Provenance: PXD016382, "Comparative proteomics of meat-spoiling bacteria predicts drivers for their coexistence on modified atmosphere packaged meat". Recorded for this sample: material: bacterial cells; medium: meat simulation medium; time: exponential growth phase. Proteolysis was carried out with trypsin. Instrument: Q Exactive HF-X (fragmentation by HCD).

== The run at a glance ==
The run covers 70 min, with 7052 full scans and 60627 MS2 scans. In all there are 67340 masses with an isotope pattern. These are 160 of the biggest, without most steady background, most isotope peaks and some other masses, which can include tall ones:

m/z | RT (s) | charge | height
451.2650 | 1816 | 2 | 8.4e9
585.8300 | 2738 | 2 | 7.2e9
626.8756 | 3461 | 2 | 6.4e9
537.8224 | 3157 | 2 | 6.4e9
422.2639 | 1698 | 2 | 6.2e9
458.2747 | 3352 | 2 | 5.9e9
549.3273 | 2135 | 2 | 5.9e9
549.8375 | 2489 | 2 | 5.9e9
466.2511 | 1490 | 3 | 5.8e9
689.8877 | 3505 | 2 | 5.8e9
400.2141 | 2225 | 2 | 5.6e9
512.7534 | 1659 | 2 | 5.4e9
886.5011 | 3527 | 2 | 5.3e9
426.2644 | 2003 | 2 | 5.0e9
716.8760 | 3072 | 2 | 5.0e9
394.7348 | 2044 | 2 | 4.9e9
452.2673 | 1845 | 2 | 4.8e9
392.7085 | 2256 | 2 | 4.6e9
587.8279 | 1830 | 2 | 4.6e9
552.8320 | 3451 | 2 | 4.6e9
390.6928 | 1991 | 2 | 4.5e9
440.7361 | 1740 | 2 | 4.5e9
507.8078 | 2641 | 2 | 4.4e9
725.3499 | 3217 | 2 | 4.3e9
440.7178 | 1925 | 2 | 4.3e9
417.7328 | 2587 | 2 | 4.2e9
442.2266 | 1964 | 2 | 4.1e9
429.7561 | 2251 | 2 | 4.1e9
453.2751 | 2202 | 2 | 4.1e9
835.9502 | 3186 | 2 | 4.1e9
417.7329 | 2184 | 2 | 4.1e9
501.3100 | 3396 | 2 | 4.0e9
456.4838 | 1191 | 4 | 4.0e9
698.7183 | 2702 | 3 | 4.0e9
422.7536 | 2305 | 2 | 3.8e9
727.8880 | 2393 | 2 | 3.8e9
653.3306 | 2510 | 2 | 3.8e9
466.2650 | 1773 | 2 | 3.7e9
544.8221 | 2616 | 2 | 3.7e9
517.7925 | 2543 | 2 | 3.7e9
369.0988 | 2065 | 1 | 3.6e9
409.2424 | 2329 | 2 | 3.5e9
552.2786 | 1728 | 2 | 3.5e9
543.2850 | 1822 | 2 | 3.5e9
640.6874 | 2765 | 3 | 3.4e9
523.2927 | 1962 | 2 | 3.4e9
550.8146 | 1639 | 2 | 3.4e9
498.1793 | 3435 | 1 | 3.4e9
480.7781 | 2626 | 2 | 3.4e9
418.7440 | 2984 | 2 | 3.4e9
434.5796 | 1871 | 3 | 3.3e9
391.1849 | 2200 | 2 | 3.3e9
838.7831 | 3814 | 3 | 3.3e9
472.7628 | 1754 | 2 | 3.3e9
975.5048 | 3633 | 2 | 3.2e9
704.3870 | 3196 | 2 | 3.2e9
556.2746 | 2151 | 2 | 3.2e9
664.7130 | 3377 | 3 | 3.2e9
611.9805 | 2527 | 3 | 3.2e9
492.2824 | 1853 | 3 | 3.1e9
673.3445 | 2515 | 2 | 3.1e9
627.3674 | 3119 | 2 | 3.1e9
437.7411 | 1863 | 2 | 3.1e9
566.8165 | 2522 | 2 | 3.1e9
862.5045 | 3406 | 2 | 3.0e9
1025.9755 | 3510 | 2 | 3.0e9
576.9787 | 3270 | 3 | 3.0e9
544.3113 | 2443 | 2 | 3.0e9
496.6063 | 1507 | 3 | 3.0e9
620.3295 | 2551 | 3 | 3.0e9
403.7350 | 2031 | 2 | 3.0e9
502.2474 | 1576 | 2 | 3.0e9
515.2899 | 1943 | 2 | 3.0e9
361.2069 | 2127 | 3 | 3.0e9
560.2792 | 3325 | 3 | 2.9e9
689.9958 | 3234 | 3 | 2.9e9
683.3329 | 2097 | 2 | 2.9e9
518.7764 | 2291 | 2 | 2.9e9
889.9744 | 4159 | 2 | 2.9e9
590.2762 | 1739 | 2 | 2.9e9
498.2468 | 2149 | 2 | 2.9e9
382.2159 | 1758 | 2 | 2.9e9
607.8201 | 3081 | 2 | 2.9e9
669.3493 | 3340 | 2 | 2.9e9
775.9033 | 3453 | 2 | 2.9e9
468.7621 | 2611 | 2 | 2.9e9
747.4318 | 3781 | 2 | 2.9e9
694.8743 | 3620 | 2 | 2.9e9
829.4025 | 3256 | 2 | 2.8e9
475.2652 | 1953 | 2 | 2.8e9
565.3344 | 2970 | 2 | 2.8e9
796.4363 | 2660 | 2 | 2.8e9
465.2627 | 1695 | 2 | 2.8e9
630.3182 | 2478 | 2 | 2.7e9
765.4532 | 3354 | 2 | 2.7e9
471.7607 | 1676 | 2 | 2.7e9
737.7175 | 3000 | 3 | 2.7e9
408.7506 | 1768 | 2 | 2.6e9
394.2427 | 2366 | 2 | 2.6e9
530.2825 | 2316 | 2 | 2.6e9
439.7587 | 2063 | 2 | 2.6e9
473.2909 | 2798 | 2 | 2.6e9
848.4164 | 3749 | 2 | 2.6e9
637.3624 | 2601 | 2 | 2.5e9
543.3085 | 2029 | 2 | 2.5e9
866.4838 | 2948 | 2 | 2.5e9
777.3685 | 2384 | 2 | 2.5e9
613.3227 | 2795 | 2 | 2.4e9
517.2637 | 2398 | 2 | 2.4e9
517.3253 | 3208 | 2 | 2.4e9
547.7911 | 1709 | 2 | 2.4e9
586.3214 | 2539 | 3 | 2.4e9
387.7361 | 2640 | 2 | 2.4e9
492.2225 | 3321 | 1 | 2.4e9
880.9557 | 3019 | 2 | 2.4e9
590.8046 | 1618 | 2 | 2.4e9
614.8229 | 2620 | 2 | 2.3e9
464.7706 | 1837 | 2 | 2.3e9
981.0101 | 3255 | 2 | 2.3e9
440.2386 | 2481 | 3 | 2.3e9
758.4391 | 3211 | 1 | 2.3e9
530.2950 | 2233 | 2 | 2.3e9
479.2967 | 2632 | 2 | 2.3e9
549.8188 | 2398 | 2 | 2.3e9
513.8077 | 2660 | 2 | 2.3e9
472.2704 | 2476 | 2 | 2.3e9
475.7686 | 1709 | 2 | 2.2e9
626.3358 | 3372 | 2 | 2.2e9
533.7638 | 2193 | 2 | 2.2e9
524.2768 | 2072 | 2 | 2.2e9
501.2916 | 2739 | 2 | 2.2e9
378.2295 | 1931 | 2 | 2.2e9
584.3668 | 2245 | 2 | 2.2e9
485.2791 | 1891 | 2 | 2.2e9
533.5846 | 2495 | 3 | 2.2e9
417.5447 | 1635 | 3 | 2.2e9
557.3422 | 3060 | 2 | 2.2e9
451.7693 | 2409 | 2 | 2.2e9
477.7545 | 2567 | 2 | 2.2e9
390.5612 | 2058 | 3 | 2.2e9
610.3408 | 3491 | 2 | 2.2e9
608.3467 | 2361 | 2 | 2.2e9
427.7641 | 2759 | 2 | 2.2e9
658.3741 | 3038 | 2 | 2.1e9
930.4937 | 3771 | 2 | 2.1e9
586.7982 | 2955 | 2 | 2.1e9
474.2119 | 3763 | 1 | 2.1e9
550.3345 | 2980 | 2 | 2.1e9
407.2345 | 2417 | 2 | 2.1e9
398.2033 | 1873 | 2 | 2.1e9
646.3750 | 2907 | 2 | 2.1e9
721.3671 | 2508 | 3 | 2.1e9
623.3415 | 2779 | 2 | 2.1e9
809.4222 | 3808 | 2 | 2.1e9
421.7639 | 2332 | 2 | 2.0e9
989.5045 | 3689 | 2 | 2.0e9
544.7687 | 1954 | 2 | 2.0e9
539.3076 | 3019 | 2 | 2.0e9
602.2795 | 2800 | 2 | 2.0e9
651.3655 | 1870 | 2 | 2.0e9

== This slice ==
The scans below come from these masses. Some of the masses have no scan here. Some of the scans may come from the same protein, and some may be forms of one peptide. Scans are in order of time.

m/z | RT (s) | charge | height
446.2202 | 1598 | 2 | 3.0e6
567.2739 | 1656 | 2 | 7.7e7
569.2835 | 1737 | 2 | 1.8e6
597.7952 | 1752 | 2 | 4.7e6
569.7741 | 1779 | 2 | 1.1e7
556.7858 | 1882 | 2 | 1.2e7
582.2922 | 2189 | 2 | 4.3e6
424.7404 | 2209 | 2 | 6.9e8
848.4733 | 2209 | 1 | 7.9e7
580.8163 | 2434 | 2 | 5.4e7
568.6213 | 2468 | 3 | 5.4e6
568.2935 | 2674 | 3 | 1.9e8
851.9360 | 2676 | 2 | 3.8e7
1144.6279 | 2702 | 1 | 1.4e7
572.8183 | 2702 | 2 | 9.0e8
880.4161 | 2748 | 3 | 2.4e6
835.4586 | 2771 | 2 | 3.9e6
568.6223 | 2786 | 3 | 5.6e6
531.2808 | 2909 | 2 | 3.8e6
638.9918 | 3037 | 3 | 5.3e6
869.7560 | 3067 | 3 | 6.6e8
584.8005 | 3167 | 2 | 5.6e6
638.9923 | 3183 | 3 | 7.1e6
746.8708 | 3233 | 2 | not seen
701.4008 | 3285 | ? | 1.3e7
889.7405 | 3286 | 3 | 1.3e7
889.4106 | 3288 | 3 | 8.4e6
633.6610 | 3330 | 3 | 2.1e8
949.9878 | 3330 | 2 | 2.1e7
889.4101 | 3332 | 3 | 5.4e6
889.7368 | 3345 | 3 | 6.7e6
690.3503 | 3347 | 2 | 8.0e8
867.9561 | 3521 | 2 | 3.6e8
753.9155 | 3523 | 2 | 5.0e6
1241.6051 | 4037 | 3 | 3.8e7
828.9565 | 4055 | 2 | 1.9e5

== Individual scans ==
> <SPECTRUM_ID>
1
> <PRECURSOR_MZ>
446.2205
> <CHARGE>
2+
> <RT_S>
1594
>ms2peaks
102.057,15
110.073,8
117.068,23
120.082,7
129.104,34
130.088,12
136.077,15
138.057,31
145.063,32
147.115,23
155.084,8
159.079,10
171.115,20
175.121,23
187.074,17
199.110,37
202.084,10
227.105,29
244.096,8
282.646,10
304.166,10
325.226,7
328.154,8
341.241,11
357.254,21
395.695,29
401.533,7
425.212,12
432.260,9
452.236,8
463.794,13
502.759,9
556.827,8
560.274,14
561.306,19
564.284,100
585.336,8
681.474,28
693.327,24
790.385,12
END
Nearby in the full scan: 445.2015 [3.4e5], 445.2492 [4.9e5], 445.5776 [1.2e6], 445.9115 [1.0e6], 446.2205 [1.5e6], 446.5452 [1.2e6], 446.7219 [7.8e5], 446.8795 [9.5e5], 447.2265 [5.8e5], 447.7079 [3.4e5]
Best match: TPEPYER [99%]
Source protein: Glucose-6-phosphate 1-dehydrogenase (zwf, A0AB35FZT4)
Marked peaks: 564.28 y4, 199.11 b2, 395.70 y6²⁺, 227.11 int(PE), 693.33 y5, 175.12 y1, 171.12 a2, 102.06 imm. E, 136.08 imm. Y, 425.21 b4, 790.39 y6, 304.17 y2, 282.65 y4²⁺, 328.15 b3

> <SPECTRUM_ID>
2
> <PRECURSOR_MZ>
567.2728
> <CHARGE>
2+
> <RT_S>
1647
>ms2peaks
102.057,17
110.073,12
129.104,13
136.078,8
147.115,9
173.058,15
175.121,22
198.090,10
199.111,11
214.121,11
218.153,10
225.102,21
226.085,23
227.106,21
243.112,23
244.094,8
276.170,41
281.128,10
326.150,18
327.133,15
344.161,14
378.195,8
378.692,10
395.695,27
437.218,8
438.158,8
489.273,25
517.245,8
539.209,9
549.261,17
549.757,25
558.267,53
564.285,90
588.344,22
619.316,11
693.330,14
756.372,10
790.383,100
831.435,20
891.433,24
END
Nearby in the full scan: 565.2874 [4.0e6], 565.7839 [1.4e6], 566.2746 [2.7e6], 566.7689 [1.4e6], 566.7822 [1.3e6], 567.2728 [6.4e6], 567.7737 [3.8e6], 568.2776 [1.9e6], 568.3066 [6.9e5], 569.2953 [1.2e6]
Against scan 1, this peptide measures about 242.10 Da heavier. Recurring here: that scan's y1, y4, y5, y6 and y6²⁺.
Best match: QNTPEPYER [99%]
Source protein: Glucose-6-phosphate 1-dehydrogenase (zwf, A0AB35FZT4)
Marked peaks: 790.38 y6, 564.29 y4, 558.27 parent-H2O²⁺, 395.70 y6²⁺, 891.43 y7, 243.11 b2, 226.09 b2-NH3, 175.12 y1, 227.11 int(PE), 225.10 b2-H2O, 326.15 b3-H2O, 102.06 imm. E, 327.13 b3-NH3, 693.33 y5, 344.16 b3, 199.11 int(TP), 437.22 y7-H2O²⁺, 136.08 imm. Y

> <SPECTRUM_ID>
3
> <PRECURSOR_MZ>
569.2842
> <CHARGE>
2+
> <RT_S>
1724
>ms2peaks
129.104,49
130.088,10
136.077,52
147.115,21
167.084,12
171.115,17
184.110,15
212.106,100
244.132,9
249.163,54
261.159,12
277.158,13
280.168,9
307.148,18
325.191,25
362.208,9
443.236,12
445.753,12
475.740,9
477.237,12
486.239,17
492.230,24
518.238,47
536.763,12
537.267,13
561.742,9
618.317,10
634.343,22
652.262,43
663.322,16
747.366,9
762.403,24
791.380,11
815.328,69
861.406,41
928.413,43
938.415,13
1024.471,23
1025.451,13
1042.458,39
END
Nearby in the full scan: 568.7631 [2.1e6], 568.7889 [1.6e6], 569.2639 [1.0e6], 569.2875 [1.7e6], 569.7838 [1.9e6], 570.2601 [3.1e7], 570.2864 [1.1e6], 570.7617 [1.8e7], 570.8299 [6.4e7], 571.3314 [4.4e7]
Best match: IYNEEEVNK [99%]
Source protein: Glucose-6-phosphate 1-dehydrogenase (zwf, A0AB35FZT4)
Marked peaks: 249.16 a2, 136.08 imm. Y, 129.10 y1-H2O, 861.41 y7, 1024.47 y8, 147.12 y1, 277.16 b2, 261.16 y2, 130.09 y1-NH3, 618.32 y5, 244.13 y2-NH3, 747.37 y6
Looks chimeric with: TPM(+15.99)QWDNTK, 2+, precursor 568.76. Ions: 362.21 y3, 477.24 y4, 663.32 y5, 791.38 y6, 938.42 y7

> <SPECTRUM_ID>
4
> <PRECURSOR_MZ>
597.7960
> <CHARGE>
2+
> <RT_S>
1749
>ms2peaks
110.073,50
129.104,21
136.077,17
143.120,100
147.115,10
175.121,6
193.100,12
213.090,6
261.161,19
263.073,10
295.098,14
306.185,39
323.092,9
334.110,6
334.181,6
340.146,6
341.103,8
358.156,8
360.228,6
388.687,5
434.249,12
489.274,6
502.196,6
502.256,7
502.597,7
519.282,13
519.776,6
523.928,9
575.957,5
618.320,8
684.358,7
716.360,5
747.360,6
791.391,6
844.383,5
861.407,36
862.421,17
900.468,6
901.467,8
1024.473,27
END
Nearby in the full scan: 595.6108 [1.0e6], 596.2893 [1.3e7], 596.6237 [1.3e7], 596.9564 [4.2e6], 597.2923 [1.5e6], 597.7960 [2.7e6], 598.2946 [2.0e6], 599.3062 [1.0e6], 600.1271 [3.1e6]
Relative to scan 3, the neutral mass is about 57.02 Da heavier. Recurring here: scan 3's y1, y2, y5, y6, y7 and y8. Shifted by that mass: that scan's b2 to 334.18.
Best match: (+57.02)-IYNEEEVNK [75%]
Source protein: Glucose-6-phosphate 1-dehydrogenase (zwf, A0AB35FZT4), if the peptide is right
Marked peaks: 143.12 a1, 306.19 a2, 861.41 y7, 1024.47 y8, 129.10 y1-H2O, 261.16 y2, 136.08 imm. Y, 147.12 y1, 618.32 y5, 360.23 y3, 489.27 y4, 747.36 y6, 334.18 b2, 844.38 y7-NH3

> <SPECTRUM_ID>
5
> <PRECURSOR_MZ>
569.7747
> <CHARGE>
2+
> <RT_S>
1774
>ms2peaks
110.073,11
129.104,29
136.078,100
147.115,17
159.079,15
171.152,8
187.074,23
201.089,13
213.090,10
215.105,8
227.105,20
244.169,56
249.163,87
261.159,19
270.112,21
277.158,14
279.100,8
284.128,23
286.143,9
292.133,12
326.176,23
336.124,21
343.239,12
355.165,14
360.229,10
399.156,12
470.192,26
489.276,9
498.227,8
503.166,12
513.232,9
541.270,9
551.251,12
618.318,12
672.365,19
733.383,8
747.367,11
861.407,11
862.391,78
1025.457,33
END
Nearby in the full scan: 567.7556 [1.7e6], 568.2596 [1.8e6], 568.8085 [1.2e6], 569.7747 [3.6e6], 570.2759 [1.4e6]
Best match: IYDEEEVNK [99%]
Source protein: Glucose-6-phosphate 1-dehydrogenase (zwf, A0AB35FZT4) (or a close relative)
Marked peaks: 136.08 imm. Y, 249.16 a2, 862.39 y7, 1025.46 y8, 129.10 y1-H2O, 261.16 y2, 147.12 y1, 277.16 b2, 618.32 y5, 503.17 int(DEEE), 747.37 y6, 360.23 y3, 489.28 y4, 513.23 y8²⁺, 279.10 int(YD)

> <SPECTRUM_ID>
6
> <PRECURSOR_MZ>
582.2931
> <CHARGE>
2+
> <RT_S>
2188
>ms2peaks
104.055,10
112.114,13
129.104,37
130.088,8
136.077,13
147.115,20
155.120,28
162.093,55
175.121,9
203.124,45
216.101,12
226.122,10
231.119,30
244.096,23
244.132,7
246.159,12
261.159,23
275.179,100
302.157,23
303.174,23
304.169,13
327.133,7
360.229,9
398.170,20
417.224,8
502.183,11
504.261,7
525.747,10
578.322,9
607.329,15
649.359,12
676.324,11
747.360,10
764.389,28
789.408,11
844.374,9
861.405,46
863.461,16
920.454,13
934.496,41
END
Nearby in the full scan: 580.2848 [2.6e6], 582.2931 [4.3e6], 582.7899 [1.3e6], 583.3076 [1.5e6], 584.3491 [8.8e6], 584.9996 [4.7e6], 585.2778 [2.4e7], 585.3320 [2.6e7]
Relative to scan 3, the neutral mass is about 26.02 Da heavier. The peaks in common include scan 3's y1, y2, y6 and y7. Shifted by that mass: that scan's b2 to 303.17.
Best match: (+26.02)-IYNEEEVNK [65%]
Source protein: Glucose-6-phosphate 1-dehydrogenase (zwf, A0AB35FZT4), if the peptide is right
Marked peaks: 275.18 a2, 861.41 y7, 129.10 y1-H2O, 261.16 y2, 303.17 b2, 147.12 y1, 136.08 imm. Y, 112.11 a1, 502.18 int(NEEE), 747.36 y6, 844.37 y7-NH3, 360.23 y3, 130.09 y1-NH3, 244.13 y2-NH3

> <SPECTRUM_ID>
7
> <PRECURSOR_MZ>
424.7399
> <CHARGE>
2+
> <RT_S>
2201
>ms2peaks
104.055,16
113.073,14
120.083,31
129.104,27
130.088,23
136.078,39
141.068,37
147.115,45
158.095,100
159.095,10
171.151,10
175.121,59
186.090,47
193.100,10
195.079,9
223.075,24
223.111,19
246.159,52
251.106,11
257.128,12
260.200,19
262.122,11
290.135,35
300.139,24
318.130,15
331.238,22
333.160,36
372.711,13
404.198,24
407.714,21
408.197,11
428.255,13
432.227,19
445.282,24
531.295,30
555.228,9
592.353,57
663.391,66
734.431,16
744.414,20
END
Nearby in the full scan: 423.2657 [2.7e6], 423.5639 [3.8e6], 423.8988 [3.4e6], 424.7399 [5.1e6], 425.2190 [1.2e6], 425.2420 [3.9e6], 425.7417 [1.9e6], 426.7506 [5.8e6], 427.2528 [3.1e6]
Best match: NAAFNALK [99%]
Source protein: Glucose-6-phosphate 1-dehydrogenase (zwf, A0AB35FZT4)
Marked peaks: 158.10 a2, 663.39 y6, 592.35 y5, 186.09 b2, 147.12 y1, 333.16 int(AFN), 120.08 imm. F, 129.10 y1-H2O, 445.28 y4, 404.20 b4, 130.09 y1-NH3, 331.24 y3, 260.20 y2, 734.43 y7, 428.26 y4-NH3, 257.13 b3, 262.12 int(FN)

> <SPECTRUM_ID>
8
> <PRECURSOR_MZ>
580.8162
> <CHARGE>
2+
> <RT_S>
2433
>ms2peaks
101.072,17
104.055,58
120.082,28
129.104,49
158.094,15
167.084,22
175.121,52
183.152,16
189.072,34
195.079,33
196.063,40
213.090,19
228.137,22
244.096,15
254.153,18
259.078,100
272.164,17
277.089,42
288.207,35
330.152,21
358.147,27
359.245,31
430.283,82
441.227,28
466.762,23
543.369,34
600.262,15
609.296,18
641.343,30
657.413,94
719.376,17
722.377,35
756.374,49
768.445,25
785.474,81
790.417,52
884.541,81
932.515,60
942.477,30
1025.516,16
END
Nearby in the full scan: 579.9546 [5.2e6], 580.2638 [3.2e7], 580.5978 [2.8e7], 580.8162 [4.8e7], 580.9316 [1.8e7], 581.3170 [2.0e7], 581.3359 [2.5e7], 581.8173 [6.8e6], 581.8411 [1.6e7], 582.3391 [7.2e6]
Best match: EM(+15.99)VQNIAALR [99%]
Source protein: Glucose-6-phosphate 1-dehydrogenase (zwf, A0AB35FZT4)
Marked peaks: 259.08 b2-H2O, 657.41 y6, 430.28 y4, 785.47 y7, 884.54 y8, 104.06 imm. M, 175.12 y1, 277.09 b2, 288.21 y2, 543.37 y5, 359.25 y3, 358.15 b3-H2O, 768.45 y7-NH3, 228.14 int(VQ), 213.09 b2-CH4SO, 101.07 imm. Q, 158.09 y1-NH3

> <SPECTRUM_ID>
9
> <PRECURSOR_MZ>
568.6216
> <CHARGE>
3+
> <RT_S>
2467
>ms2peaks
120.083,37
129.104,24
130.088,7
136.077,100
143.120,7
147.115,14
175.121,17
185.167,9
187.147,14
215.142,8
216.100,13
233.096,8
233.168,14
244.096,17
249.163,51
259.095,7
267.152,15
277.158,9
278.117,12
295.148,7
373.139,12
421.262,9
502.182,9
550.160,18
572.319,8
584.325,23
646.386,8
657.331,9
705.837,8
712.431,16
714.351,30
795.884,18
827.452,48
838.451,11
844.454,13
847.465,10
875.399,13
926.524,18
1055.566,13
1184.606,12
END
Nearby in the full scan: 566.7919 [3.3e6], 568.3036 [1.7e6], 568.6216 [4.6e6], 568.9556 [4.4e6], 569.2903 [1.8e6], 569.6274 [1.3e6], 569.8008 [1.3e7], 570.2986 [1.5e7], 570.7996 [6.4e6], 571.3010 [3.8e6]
Best match: IYDEEEVNKYFVR [90%]
Source protein: Glucose-6-phosphate 1-dehydrogenase (zwf, A0AB35FZT4) (or a close relative)
Marked peaks: 136.08 imm. Y, 249.16 a2, 120.08 imm. F, 714.35 y11²⁺, 584.33 y4, 795.88 y12²⁺, 175.12 y1, 421.26 y3, 277.16 b2, 705.84 y11-NH3²⁺, 259.10 int(EE)

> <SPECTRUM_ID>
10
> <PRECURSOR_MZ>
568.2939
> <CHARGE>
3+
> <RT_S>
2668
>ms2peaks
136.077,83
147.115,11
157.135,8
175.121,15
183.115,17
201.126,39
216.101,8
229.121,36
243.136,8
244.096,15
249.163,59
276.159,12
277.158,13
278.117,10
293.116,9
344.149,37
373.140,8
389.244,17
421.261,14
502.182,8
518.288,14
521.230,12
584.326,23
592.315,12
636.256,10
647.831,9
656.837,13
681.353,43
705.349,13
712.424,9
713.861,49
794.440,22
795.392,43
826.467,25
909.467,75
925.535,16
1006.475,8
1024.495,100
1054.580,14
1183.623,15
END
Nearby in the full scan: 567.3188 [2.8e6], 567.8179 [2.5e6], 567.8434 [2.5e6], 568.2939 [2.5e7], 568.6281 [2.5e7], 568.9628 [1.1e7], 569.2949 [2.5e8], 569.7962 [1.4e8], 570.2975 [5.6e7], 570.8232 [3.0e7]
Against scan 3, this peptide measures about 565.31 Da heavier. Shared peaks include scan 3's b2. Shifted by that mass: scan 3's y1 to 712.42 (y5 here), y2 to 826.47 (y6 here), y5 to 1183.62 (y9 here).
Best match: IYNEEEVNKYFVR [99%]
Source protein: Glucose-6-phosphate 1-dehydrogenase (zwf, A0AB35FZT4)
Marked peaks: 136.08 imm. Y, 249.16 a2, 713.86 y11²⁺, 795.39 y12²⁺, 201.13 int(EV-CO), 229.12 int(EV), 826.47 y6, 584.33 y4, 925.54 y7, 175.12 y1, 1183.62 y9, 244.10 int(NE), 1054.58 y8, 421.26 y3, 656.84 y10²⁺, 705.35 y11-NH3²⁺, 277.16 b2, 592.32 y9²⁺, 278.12 int(YN), 712.42 y5, 647.83 y10-H2O²⁺, 216.10 int(NE-CO), 373.14 int(NEE), 502.18 int(NEEE)

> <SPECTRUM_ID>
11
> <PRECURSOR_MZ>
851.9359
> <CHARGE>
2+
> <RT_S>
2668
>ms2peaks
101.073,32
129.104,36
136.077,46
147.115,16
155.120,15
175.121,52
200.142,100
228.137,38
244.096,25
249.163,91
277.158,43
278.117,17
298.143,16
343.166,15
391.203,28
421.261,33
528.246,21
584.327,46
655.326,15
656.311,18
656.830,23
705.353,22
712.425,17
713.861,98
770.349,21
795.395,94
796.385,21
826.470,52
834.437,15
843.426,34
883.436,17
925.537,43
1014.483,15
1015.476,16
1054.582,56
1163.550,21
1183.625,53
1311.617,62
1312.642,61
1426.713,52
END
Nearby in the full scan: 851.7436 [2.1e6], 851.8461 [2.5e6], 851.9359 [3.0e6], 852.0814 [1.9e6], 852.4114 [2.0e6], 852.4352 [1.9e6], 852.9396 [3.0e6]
The same neutral mass as scan 10, in a different charge state and at about the same time. The peaks in common include that scan's y4, y5, y6, y7, y8, y9, y11²⁺ and y12²⁺.
Best match: IYNEEEVNKYFVR [99%]
Source protein: Glucose-6-phosphate 1-dehydrogenase (zwf, A0AB35FZT4)
Marked peaks: 713.86 y11²⁺, 795.40 y12²⁺, 249.16 a2, 1054.58 y8, 1183.63 y9, 826.47 y6, 175.12 y1, 1426.71 y11, 136.08 imm. Y, 584.33 y4, 925.54 y7, 277.16 b2, 843.43 parent-NH3²⁺, 421.26 y3, 391.20 b3, 244.10 int(NE), 705.35 y11-NH3²⁺, 712.43 y5, 278.12 int(YN), 343.17 int(EVN)

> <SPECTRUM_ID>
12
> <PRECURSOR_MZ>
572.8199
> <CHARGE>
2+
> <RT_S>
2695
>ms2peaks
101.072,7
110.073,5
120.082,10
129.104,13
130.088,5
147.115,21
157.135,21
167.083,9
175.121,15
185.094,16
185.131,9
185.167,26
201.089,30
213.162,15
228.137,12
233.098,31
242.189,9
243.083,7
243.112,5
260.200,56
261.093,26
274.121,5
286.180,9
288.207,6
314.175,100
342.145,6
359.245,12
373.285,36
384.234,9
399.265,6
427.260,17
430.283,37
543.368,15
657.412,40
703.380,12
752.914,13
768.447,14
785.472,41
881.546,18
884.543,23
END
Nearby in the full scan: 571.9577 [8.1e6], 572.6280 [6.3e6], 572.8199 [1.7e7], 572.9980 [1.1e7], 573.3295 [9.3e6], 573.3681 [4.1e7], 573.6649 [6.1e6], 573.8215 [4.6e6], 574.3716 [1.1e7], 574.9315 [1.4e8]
Compared with scan 8, the neutral mass is about 15.99 Da lighter. Shared peaks include scan 8's y1, y2, y3, y4, y5, y6, y7 and y8. Moved by the same mass: that scan's b2 to 261.09.
Best match: EMVQNIAALR [99%]
Source protein: Glucose-6-phosphate 1-dehydrogenase (zwf, A0AB35FZT4)
Marked peaks: 785.47 y7, 657.41 y6, 430.28 y4, 233.10 a2, 261.09 b2, 884.54 y8, 175.12 y1, 543.37 y5, 768.45 y7-NH3, 359.25 y3, 101.07 imm. Q, 243.08 b2-H2O, 288.21 y2

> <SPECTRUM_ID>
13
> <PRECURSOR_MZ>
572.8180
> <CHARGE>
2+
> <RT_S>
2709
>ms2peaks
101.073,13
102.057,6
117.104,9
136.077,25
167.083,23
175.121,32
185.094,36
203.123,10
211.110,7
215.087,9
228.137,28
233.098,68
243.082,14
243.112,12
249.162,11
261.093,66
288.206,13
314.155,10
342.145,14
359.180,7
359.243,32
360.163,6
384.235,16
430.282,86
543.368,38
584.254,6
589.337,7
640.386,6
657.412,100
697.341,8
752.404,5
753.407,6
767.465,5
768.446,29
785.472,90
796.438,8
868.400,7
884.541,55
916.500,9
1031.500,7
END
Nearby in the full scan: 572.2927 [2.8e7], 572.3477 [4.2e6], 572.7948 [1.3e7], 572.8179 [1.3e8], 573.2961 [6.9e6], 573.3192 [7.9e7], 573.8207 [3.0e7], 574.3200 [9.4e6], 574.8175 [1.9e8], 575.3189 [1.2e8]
The same precursor as scan 12 and at about the same time. Recurring here: that scan's y1, y2, y3, y4, y5, y6, y7 and y8.
Best match: EMVQNIAALR [99%]
Source protein: Glucose-6-phosphate 1-dehydrogenase (zwf, A0AB35FZT4)
Marked peaks: 657.41 y6, 785.47 y7, 430.28 y4, 233.10 a2, 261.09 b2, 884.54 y8, 543.37 y5, 359.24 y3, 175.12 y1, 768.45 y7-NH3, 228.14 int(VQ), 243.08 b2-H2O, 288.21 y2, 101.07 imm. Q, 243.11 int(QN), 697.34 b6-H2O, 359.18 int(MVQ), 584.25 b5-H2O, 640.39 y6-NH3, 102.06 a1, 360.16 b3

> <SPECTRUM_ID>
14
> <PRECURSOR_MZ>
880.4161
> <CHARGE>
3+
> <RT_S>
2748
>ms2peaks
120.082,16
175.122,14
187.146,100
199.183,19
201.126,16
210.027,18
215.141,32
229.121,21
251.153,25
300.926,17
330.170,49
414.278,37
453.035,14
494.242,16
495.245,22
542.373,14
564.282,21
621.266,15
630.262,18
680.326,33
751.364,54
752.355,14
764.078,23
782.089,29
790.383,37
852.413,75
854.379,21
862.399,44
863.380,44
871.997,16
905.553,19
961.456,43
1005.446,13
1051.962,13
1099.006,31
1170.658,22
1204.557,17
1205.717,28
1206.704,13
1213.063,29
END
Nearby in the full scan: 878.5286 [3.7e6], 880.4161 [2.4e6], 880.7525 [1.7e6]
Best match: TIDLGW(+31.99)TISDEDKQNTPEPYER [40%]
Source protein: Glucose-6-phosphate 1-dehydrogenase (zwf, A0AB35FZT4), if the peptide is right
Marked peaks: 187.15 a2, 330.17 b3, 961.46 y16²⁺, 790.38 y6, 680.33 y11-NH3²⁺, 215.14 b2, 1099.01 y18²⁺, 1213.06 y20²⁺, 564.28 y4, 854.38 y14²⁺, 1204.56 y20-NH3²⁺, 494.24 y8-H2O²⁺, 175.12 y1

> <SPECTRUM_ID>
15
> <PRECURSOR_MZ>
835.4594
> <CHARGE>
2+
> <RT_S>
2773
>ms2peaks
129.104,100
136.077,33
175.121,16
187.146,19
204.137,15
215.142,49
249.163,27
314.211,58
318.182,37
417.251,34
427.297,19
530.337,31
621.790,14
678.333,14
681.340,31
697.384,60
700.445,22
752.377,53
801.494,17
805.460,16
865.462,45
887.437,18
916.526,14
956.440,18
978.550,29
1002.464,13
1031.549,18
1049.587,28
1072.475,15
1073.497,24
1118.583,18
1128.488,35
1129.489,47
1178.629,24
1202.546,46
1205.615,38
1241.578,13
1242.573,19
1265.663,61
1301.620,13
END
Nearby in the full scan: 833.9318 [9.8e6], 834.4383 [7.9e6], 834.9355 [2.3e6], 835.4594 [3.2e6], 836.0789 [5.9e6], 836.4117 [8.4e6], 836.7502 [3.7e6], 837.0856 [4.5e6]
Best match: YLKSEALLASTGFNR [99%]
Source protein: Glucose-6-phosphate 1-dehydrogenase (zwf, A0AB35FZT4)
Marked peaks: 1265.66 y12, 697.38 y13²⁺, 752.38 y7, 865.46 y8, 136.08 imm. Y, 681.34 y6, 978.55 y9, 1049.59 y10, 249.16 a2, 1178.63 y11, 175.12 y1, 805.46 b7
Looks chimeric with: YDSIHGTLNAEVSSDDTGIIVNGK, 3+, precursor 835.75. Ions: 204.14 y2, 318.18 y3, 417.25 y4, 530.34 y5, 700.45 y7, 801.49 y8, 887.44 b8, 916.53 y9, 1031.55 y10, 1118.58 y11, 1205.62 y12

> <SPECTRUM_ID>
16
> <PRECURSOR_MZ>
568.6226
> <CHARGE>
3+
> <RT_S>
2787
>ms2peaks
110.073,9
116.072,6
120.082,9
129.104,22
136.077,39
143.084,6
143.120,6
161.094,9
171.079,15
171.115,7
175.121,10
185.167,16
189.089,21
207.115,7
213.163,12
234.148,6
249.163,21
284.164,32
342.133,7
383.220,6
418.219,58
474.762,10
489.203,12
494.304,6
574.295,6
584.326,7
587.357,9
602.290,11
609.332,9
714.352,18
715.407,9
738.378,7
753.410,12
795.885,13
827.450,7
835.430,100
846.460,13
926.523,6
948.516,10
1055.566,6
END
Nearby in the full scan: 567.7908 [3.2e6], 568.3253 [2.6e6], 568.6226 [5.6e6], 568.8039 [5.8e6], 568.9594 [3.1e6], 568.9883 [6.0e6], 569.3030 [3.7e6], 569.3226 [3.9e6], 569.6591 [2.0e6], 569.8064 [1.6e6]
Compared with scan 10, this peptide measures about 0.99 Da heavier. The peaks in common include scan 10's y1 and y4. Moved by the same mass, divided by the ion's charge: that scan's y6 to 827.45, y7 to 926.52, y8 to 1055.57, y11²⁺ to 714.35, y12²⁺ to 795.89.
Best match: IYNEEEVN(+0.98)KYFVR [95%]
Source protein: Glucose-6-phosphate 1-dehydrogenase (zwf, A0AB35FZT4)
Marked peaks: 136.08 imm. Y, 249.16 a2, 714.35 y11²⁺, 795.89 y12²⁺, 175.12 y1, 120.08 imm. F, 827.45 y6, 584.33 y4, 926.52 y7, 1055.57 y8

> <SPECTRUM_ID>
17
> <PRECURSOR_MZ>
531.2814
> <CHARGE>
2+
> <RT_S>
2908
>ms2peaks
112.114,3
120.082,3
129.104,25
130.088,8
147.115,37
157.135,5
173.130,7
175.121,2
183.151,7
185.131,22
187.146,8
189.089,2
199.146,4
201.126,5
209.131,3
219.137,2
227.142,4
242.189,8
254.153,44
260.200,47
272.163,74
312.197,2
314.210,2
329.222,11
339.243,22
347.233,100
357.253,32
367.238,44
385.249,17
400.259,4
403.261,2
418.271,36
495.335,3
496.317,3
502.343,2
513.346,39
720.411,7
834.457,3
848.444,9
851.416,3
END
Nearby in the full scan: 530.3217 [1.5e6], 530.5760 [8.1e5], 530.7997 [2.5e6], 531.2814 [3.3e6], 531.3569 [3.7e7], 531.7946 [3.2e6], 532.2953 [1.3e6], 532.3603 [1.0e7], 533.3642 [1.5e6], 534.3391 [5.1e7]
Best match: no confident match

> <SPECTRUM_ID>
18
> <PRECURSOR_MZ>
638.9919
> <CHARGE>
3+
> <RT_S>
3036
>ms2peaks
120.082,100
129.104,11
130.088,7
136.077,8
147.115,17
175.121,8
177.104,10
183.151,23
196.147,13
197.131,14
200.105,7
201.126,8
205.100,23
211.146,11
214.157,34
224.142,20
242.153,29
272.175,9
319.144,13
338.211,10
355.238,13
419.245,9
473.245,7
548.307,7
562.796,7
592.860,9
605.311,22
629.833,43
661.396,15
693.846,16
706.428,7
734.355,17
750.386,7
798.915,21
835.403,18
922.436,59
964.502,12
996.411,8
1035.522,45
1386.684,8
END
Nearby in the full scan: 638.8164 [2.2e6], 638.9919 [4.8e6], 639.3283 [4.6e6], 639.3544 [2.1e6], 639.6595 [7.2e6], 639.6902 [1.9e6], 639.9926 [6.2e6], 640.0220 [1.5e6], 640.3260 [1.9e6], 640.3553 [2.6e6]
Best match: FGNPIFDAAW(+15.99)NKDYIK [35%]
Source protein: Glucose-6-phosphate 1-dehydrogenase (zwf, A0AB35FZT4), if the peptide is right
Marked peaks: 120.08 imm. F, 205.10 b2, 183.15 int(PI-CO), 798.92 y13²⁺, 147.12 y1, 693.85 y11²⁺, 319.14 b3, 964.50 y7-H2O, 211.15 int(PI), 129.10 y1-H2O, 177.10 a2, 1386.68 y11, 136.08 imm. Y, 562.80 y9²⁺, 473.25 int(PIFD), 130.09 y1-NH3, 750.39 y12²⁺

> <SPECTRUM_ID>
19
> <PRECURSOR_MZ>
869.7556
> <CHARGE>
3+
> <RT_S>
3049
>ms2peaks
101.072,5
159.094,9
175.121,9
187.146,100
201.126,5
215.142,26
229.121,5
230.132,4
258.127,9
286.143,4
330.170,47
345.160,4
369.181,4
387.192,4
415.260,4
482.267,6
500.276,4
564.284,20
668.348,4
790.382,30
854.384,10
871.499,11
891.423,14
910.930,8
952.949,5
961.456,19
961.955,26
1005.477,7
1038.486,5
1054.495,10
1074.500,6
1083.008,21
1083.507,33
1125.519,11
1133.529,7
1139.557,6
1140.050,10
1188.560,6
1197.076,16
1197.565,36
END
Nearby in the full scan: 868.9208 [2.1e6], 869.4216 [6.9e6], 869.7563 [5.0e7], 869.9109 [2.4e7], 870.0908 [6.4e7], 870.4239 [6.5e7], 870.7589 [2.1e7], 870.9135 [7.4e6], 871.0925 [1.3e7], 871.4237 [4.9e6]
Relative to scan 2, the neutral mass is about 1473.71 Da heavier. The peaks in common include scan 2's y1, y4, y6 and y7.
Best match: TIDLGWTISDEDKQNTPEPYER [99%]
Source protein: Glucose-6-phosphate 1-dehydrogenase (zwf, A0AB35FZT4)
Marked peaks: 187.15 a2, 330.17 b3, 1083.51 y18²⁺ isotope, 790.38 y6, 215.14 b2, 961.96 y16²⁺ isotope, 1083.01 y18²⁺, 564.28 y4, 961.46 y16²⁺, 891.42 y7, 1140.05 y19²⁺ isotope, 1054.50 y17²⁺, 854.38 y14²⁺, 159.09 imm. W, 175.12 y1, 910.93 y15²⁺, 1005.48 y8, 1133.53 y9, 1139.56 y19²⁺, 482.27 b5-H2O, 1188.56 y20-NH3²⁺, 1074.50 y18-NH3²⁺, 201.13 int(IS), 229.12 int(ID), 101.07 imm. Q, 952.95 y16-NH3²⁺, 345.16 int(GWT), 500.28 b5, 668.35 b6-H2O, 286.14 int(DLG)

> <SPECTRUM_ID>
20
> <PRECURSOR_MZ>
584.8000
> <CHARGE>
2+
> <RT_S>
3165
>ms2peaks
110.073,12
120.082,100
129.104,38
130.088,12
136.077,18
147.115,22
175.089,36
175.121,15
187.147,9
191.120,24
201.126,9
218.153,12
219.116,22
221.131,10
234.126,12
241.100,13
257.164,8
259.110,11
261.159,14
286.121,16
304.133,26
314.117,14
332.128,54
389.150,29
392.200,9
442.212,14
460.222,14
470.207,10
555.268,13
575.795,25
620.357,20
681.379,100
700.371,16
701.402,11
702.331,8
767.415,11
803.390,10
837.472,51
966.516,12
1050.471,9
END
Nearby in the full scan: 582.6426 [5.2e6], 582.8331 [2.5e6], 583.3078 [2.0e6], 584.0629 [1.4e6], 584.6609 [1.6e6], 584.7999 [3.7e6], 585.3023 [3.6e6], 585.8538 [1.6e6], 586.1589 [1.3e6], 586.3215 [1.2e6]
Best match: W(+15.99)EGVPFYVR [90%]
Source protein: Glucose-6-phosphate 1-dehydrogenase (zwf, A0AB35FZT4)
Marked peaks: 120.08 imm. F, 681.38 y5, 332.13 b2, 837.47 y7, 175.09 a1, 389.15 b3, 304.13 a2, 575.80 parent-H2O²⁺, 136.08 imm. Y, 175.12 y1, 314.12 b2-H2O, 966.52 y8, 470.21 b4-H2O, 257.16 y2-NH3

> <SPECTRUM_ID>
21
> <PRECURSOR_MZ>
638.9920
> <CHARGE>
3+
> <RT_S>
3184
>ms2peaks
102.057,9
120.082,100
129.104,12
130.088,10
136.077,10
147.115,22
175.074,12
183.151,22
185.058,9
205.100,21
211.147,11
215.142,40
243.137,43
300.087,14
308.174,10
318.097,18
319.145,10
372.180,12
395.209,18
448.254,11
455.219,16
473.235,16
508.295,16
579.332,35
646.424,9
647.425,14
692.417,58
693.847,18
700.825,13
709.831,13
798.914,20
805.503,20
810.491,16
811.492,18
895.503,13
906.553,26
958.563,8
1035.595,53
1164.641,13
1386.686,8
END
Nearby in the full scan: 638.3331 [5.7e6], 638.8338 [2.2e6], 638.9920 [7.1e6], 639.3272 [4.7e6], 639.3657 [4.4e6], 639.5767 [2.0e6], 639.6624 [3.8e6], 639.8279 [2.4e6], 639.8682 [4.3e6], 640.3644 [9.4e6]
Best match: FGNPIFDAAW(+15.99)NKDYIK [35%]
Source protein: Glucose-6-phosphate 1-dehydrogenase (zwf, A0AB35FZT4), if the peptide is right
Marked peaks: 120.08 imm. F, 147.12 y1, 205.10 b2, 798.91 y13²⁺, 693.85 y11²⁺, 129.10 y1-H2O, 319.15 b3, 136.08 imm. Y, 130.09 y1-NH3, 1386.69 y11

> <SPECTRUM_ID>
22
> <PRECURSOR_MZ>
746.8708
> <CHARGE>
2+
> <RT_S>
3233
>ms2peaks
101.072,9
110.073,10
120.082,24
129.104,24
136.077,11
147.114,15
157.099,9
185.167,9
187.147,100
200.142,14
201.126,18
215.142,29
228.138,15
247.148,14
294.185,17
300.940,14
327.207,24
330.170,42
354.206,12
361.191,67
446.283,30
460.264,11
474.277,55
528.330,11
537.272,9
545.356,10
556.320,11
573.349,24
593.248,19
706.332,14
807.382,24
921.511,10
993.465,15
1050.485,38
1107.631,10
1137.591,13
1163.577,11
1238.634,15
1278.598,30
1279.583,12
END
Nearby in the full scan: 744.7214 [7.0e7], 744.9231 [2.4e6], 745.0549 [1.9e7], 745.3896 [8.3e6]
Best match: TIDLGWTISDEDK [99%]
Source protein: Glucose-6-phosphate 1-dehydrogenase (zwf, A0AB35FZT4)
Marked peaks: 187.15 a2, 330.17 b3, 1050.49 y9, 1278.60 y11, 215.14 b2, 807.38 y7, 129.10 y1-H2O, 593.25 y5, 147.11 y1, 993.47 y8, 706.33 y6, 1163.58 y10

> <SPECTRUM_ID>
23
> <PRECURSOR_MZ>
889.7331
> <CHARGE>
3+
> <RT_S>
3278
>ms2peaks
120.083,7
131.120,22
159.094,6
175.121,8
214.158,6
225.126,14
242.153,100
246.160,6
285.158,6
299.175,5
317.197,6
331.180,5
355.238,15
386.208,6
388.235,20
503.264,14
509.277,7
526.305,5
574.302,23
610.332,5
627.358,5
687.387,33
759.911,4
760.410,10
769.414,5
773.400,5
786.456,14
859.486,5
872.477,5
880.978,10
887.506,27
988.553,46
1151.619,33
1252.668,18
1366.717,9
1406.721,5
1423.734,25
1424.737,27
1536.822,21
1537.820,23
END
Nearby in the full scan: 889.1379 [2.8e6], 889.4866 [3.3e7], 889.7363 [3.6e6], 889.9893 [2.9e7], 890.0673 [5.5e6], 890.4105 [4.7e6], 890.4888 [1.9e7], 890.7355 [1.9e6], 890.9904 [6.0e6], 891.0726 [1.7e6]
Best match: none found

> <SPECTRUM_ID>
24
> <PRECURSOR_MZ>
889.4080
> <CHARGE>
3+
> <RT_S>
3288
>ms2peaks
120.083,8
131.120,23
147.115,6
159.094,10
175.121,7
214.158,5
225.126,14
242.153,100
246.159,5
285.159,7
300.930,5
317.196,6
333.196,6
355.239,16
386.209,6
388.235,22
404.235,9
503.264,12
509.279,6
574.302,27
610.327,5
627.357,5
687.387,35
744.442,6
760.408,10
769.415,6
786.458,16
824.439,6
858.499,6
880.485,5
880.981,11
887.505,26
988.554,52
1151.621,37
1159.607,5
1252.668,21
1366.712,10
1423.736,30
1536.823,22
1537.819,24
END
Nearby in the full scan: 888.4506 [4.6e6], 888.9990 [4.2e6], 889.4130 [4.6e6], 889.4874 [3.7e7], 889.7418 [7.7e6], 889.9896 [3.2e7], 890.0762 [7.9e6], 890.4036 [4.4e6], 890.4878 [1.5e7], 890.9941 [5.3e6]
Best match: MIHDTM(+15.99)NGDGSNFADWNGVAIAWK [60%]; else M(+15.99)IHDTMNGDGSNFADWNGVAIAWK [30%]
Source protein: Glucose-6-phosphate 1-dehydrogenase (zwf, A0AB35FZT4)
Marked peaks (top candidate): 159.09 imm. W, 404.24 y3, 120.08 imm. F, 744.44 y7, 858.50 y8, 147.12 y1, 333.20 y2, 1159.61 y10
Looks chimeric with: LQLGNTYTTVLADAAAR, 2+, precursor 889.49. Ions: 175.12 y1, 242.15 b2, 246.16 y2, 317.20 y3, 355.24 b3, 388.24 y4, 503.26 y5, 574.30 y6, 627.36 b6, 687.39 y7, 786.46 y8, 887.51 y9, 988.55 y10, 1151.62 y11, 1252.67 y12, 1366.71 y13, 1423.74 y14, 1536.82 y15

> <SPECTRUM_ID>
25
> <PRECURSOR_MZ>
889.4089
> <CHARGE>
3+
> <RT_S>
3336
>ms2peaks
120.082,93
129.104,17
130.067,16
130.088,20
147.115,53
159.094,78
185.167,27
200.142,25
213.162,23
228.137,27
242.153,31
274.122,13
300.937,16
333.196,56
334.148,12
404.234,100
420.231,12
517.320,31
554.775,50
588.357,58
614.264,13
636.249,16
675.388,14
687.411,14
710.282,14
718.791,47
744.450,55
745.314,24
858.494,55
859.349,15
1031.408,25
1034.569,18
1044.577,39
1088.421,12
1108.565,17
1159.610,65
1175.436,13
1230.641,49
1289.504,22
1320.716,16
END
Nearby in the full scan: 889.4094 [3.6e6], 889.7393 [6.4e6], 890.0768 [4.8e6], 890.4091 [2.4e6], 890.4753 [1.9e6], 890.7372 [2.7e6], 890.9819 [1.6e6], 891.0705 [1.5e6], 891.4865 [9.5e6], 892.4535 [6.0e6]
Best match: M(+15.99)IHDTMNGDGSNFADWNGVAIAWK [85%]; else MIHDTM(+15.99)NGDGSNFADWNGVAIAWK [10%]
Source protein: Glucose-6-phosphate 1-dehydrogenase (zwf, A0AB35FZT4)
Marked peaks (top candidate): 404.23 y3, 120.08 imm. F, 159.09 imm. W, 1159.61 y10, 588.36 y5, 333.20 y2, 858.49 y8, 744.45 y7, 147.12 y1, 1230.64 y11, 718.79 b13²⁺, 1044.58 y9, 517.32 y4, 228.14 int(GVA), 1031.41 b9, 745.31 b6, 1289.50 b12, 130.09 y1-NH3, 129.10 y1-H2O, 636.25 b12-H2O²⁺, 859.35 b7, 710.28 b13-NH3²⁺, 614.26 b5, 1088.42 b10

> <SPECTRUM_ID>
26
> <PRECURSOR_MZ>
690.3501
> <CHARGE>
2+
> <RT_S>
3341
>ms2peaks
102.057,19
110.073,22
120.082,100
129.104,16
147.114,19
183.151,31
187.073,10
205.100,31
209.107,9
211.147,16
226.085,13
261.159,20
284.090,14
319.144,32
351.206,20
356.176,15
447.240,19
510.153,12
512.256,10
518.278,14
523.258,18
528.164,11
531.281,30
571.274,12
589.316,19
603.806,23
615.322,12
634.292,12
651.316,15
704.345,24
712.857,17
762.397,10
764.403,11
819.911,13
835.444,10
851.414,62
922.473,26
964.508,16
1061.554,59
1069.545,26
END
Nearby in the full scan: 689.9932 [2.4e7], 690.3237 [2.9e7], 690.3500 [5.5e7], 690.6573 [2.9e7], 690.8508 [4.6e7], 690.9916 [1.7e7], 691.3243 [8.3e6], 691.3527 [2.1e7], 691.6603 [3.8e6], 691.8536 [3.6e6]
Best match: FGNPIFDAAWNK [99%]
Source protein: Glucose-6-phosphate 1-dehydrogenase (zwf, A0AB35FZT4)
Marked peaks: 120.08 imm. F, 851.41 y7, 1061.55 y9, 319.14 b3, 205.10 b2, 183.15 int(PI-CO), 531.28 y9²⁺, 704.35 y6, 261.16 y2, 447.24 y3, 147.11 y1, 589.32 y5, 129.10 y1-H2O, 211.15 int(PI), 964.51 y8, 518.28 y4, 615.32 int(PIFDAA), 187.07 int(DA), 512.26 b5-NH3
Looks chimeric with: ENGEDVFAHFSAIQGDGFK, 3+, precursor 689.99. Ions: 351.21 y3, 523.26 y5, 651.32 y6, 764.40 y7, 835.44 y8, 922.47 y9, 1069.55 y10

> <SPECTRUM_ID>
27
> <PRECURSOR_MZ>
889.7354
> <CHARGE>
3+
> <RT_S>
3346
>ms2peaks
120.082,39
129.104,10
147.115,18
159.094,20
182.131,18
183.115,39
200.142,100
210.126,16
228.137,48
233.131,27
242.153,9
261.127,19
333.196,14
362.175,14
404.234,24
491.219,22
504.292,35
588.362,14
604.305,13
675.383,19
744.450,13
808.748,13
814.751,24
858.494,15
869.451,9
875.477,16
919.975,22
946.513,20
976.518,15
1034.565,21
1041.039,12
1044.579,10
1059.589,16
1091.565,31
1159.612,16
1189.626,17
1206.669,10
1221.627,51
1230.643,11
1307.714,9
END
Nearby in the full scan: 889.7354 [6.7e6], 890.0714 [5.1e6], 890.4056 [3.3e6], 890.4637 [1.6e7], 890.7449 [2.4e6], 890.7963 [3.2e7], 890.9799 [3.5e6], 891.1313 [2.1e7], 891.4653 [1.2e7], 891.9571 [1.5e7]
Best match: M(+15.99)IHDTMN(+0.98)GDGSNFADWNGVAIAWK [40%]; else MIHDTM(+15.99)N(+0.98)GDGSNFADWNGVAIAWK [35%]; else MIHDTM(+15.99)NGDGSN(+0.98)FADWNGVAIAWK [10%]
Source protein: Glucose-6-phosphate 1-dehydrogenase (zwf, A0AB35FZT4), if the peptide is right
Marked peaks (top candidate): 228.14 int(GVA), 120.08 imm. F, 404.23 y3, 159.09 imm. W, 261.13 b2, 147.12 y1, 1159.61 y10, 858.49 y8, 333.20 y2, 588.36 y5, 744.45 y7, 1230.64 y11, 129.10 y1-H2O, 1044.58 y9

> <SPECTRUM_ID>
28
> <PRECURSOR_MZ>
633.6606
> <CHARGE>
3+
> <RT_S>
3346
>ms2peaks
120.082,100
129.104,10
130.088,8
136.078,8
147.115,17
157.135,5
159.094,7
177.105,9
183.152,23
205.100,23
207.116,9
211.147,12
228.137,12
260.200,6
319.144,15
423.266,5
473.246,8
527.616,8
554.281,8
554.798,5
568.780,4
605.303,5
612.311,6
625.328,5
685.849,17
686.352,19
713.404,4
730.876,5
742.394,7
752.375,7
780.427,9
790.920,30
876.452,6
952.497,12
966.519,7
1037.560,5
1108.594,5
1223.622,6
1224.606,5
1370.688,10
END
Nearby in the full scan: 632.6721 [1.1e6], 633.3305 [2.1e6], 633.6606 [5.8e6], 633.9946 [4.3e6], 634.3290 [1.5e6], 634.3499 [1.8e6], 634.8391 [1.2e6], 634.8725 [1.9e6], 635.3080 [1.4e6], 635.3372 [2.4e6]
Against scan 26, the neutral mass is about 519.27 Da heavier. The peaks in common include that scan's b2, b3 and y1. Shifted by that mass: that scan's y3 to 966.52 (y7 here), y4 to 1037.56 (y8 here), y5 to 1108.59 (y9 here), y6 to 1223.62 (y10 here), y7 to 1370.69 (y11 here).
Best match: FGNPIFDAAWNKDYIK [99%]
Source protein: Glucose-6-phosphate 1-dehydrogenase (zwf, A0AB35FZT4)
Marked peaks: 120.08 imm. F, 790.92 y13²⁺, 183.15 int(PI-CO), 205.10 b2, 686.35 y11²⁺ isotope, 685.85 y11²⁺, 147.12 y1, 319.14 b3, 211.15 int(PI), 129.10 y1-H2O, 1370.69 y11, 177.11 a2, 527.62 y13³⁺, 130.09 y1-NH3, 136.08 imm. Y, 473.25 int(PIFD), 966.52 y7, 742.39 y12²⁺, 159.09 imm. W, 612.31 y10²⁺, 260.20 y2, 1223.62 y10, 876.45 y15²⁺, 1108.59 y9, 1037.56 y8, 423.27 y3, 554.80 y9²⁺

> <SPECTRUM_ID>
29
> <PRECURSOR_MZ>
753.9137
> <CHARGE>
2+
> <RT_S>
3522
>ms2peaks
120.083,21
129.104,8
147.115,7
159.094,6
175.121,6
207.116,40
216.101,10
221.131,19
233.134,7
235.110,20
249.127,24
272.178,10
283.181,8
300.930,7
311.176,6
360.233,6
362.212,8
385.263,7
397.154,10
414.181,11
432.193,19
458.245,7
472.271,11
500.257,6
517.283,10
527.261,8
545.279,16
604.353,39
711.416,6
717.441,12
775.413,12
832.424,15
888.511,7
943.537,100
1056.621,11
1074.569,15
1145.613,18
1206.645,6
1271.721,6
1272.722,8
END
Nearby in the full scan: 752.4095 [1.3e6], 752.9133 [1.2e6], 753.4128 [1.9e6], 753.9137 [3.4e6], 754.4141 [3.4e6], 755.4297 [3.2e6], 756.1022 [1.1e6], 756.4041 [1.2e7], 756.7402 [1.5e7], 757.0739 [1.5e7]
Best match: TFIAGELQFDLPR [99%]
Source protein: Glucose-6-phosphate 1-dehydrogenase (zwf, A0AB35FZT4)
Marked peaks: 249.13 b2, 120.08 imm. F, 221.13 a2, 1145.61 y10, 1074.57 y9, 775.41 y6, 272.18 y2, 362.21 b3, 888.51 y7, 385.26 y3, 175.12 y1

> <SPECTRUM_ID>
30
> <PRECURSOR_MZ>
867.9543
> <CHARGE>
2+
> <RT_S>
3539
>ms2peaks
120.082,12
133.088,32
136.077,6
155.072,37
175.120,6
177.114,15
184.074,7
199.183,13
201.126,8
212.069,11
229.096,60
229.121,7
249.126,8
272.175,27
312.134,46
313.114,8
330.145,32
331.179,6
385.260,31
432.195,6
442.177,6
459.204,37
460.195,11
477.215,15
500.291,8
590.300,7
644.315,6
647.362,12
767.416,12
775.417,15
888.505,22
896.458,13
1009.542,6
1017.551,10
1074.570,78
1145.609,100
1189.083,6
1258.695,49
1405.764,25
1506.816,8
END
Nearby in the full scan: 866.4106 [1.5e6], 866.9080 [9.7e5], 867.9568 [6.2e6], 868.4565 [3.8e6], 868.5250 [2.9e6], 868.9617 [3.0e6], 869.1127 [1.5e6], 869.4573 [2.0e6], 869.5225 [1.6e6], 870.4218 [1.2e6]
Relative to scan 29, the neutral mass is about 228.08 Da heavier. The peaks in common include that scan's y1, y2, y3, y6, y7, y9 and y10. Shifted by that mass: that scan's b2 to 477.22 (b4 here), b3 to 590.30 (b5 here).
Best match: NNTFIAGELQFDLPR [99%]
Source protein: Glucose-6-phosphate 1-dehydrogenase (zwf, A0AB35FZT4)
Marked peaks: 1145.61 y10, 1074.57 y9, 229.10 b2, 1258.70 y11, 312.13 b3-H2O, 459.20 b4-H2O, 330.15 b3, 385.26 y3, 272.18 y2, 1405.76 y12, 888.51 y7, 775.42 y6, 477.22 b4, 647.36 y5, 120.08 imm. F, 212.07 b2-NH3, 1017.55 y8, 1506.82 y13, 201.13 int(DL-CO), 249.13 int(TF), 500.29 y4, 590.30 b5, 229.12 int(DL), 175.12 y1, 644.32 b6-NH3

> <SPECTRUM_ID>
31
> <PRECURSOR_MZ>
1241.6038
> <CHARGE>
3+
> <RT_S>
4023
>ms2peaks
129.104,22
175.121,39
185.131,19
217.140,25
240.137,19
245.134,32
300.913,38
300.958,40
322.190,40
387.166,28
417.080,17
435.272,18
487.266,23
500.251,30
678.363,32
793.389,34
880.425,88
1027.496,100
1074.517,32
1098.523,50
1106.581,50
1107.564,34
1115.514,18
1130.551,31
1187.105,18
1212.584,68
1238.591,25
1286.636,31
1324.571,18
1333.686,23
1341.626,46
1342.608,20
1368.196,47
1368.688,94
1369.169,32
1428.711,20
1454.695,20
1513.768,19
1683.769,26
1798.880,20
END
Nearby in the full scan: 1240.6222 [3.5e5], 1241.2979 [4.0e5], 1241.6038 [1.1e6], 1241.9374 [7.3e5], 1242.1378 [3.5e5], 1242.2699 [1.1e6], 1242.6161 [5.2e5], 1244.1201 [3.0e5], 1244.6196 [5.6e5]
Best match: LMIEKPFGTSYTTAEELQNDLENAFSDDQLFR [99%]
Source protein: Glucose-6-phosphate 1-dehydrogenase (zwf, A0AB35FZT4)
Marked peaks: 1027.50 y8, 1368.69 b12, 880.43 y7, 1212.58 y10, 1098.52 y9, 1341.63 y11, 322.19 y2, 175.12 y1, 793.39 y6, 245.13 b2, 678.36 y5, 1683.77 y14, 217.14 a2, 487.27 b4, 1798.88 b16, 1454.70 y12, 435.27 y3, 1324.57 y11-NH3

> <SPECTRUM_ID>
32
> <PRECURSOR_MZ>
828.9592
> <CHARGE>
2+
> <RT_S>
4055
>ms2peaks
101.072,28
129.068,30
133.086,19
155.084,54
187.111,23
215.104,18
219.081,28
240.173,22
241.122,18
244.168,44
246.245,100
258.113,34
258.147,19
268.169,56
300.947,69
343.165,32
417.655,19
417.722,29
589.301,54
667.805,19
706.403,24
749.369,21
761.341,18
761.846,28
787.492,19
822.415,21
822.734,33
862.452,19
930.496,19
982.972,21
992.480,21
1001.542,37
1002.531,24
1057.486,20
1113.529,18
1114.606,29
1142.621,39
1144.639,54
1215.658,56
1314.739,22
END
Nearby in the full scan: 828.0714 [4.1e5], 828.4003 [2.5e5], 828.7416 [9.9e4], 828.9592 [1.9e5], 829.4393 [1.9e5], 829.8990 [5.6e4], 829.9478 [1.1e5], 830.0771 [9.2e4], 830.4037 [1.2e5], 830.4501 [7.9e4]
Best match: N(+0.98)VQVTLAEVLGVEER [95%]
Source protein: Glucose-6-phosphate 1-dehydrogenase (zwf, A0AB35FZT4)
Marked peaks: 1215.66 y11, 589.30 y5, 1001.54 y9, 343.17 b3, 1114.61 y10, 101.07 imm. Q, 187.11 a2, 1314.74 y12, 930.50 y8, 215.10 b2

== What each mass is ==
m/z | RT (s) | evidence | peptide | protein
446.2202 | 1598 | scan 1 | TPEPYER | zwf
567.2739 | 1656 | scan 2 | QNTPEPYER | zwf
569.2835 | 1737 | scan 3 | IYNEEEVNK | zwf
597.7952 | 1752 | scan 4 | (+57.02)-IYNEEEVNK (uncertain) | zwf, if the peptide is right
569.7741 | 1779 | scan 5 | IYDEEEVNK | zwf (or a close relative)
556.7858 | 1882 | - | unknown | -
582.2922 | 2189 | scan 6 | (+26.02)-IYNEEEVNK (uncertain) | zwf, if the peptide is right
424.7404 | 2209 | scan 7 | NAAFNALK | zwf
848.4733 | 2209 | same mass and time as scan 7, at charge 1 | NAAFNALK | zwf
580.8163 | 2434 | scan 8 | EM(+15.99)VQNIAALR | zwf
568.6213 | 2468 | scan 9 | IYDEEEVNKYFVR | zwf (or a close relative)
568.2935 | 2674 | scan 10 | IYNEEEVNKYFVR | zwf
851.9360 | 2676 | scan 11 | IYNEEEVNKYFVR | zwf
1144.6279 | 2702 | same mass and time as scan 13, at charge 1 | EMVQNIAALR | zwf
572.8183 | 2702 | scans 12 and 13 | EMVQNIAALR | zwf
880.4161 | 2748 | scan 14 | TIDLGW(+31.99)TISDEDKQNTPEPYER (only a guess) | zwf, if the peptide is right
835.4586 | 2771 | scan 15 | YLKSEALLASTGFNR | zwf
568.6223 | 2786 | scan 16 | IYNEEEVN(+0.98)KYFVR | zwf
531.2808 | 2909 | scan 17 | unknown | -
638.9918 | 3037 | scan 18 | FGNPIFDAAW(+15.99)NKDYIK (only a guess) | zwf, if the peptide is right
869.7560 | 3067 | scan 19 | TIDLGWTISDEDKQNTPEPYER | zwf
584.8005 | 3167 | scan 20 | W(+15.99)EGVPFYVR | zwf
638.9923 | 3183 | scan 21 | FGNPIFDAAW(+15.99)NKDYIK (only a guess) | zwf, if the peptide is right
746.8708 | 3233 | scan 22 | TIDLGWTISDEDK | zwf
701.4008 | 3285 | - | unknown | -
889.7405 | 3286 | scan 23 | unknown | -
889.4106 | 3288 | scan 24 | MIHDTM(+15.99)NGDGSNFADWNGVAIAWK (site uncertain) | zwf
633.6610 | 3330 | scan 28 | FGNPIFDAAWNKDYIK | zwf
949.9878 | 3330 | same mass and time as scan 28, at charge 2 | FGNPIFDAAWNKDYIK | zwf
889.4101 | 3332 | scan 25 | M(+15.99)IHDTMNGDGSNFADWNGVAIAWK (site uncertain) | zwf
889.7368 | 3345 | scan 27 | M(+15.99)IHDTMN(+0.98)GDGSNFADWNGVAIAWK (only a guess) | zwf, if the peptide is right
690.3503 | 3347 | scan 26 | FGNPIFDAAWNK | zwf
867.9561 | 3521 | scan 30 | NNTFIAGELQFDLPR | zwf
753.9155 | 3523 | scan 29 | TFIAGELQFDLPR | zwf
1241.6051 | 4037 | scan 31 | LMIEKPFGTSYTTAEELQNDLENAFSDDQLFR | zwf
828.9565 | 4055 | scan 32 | N(+0.98)VQVTLAEVLGVEER | zwf

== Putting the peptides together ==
- Scans 1, 2, 3, 5, 7, 8, 9, 10, 11, 12, 13, 15, 16, 19, 20, 22, 24, 25, 26, 28, 29, 30, 31 and 32: 19 peptides of Glucose-6-phosphate 1-dehydrogenase (zwf, A0AB35FZT4). These scans cover residues 130-176, 184-224, 267-287, 313-336 and 397-442 of its 486 residues. 2 of the peptides could also come from a close relative. Scans 4, 6, 14, 18, 21 and 27 may belong here too.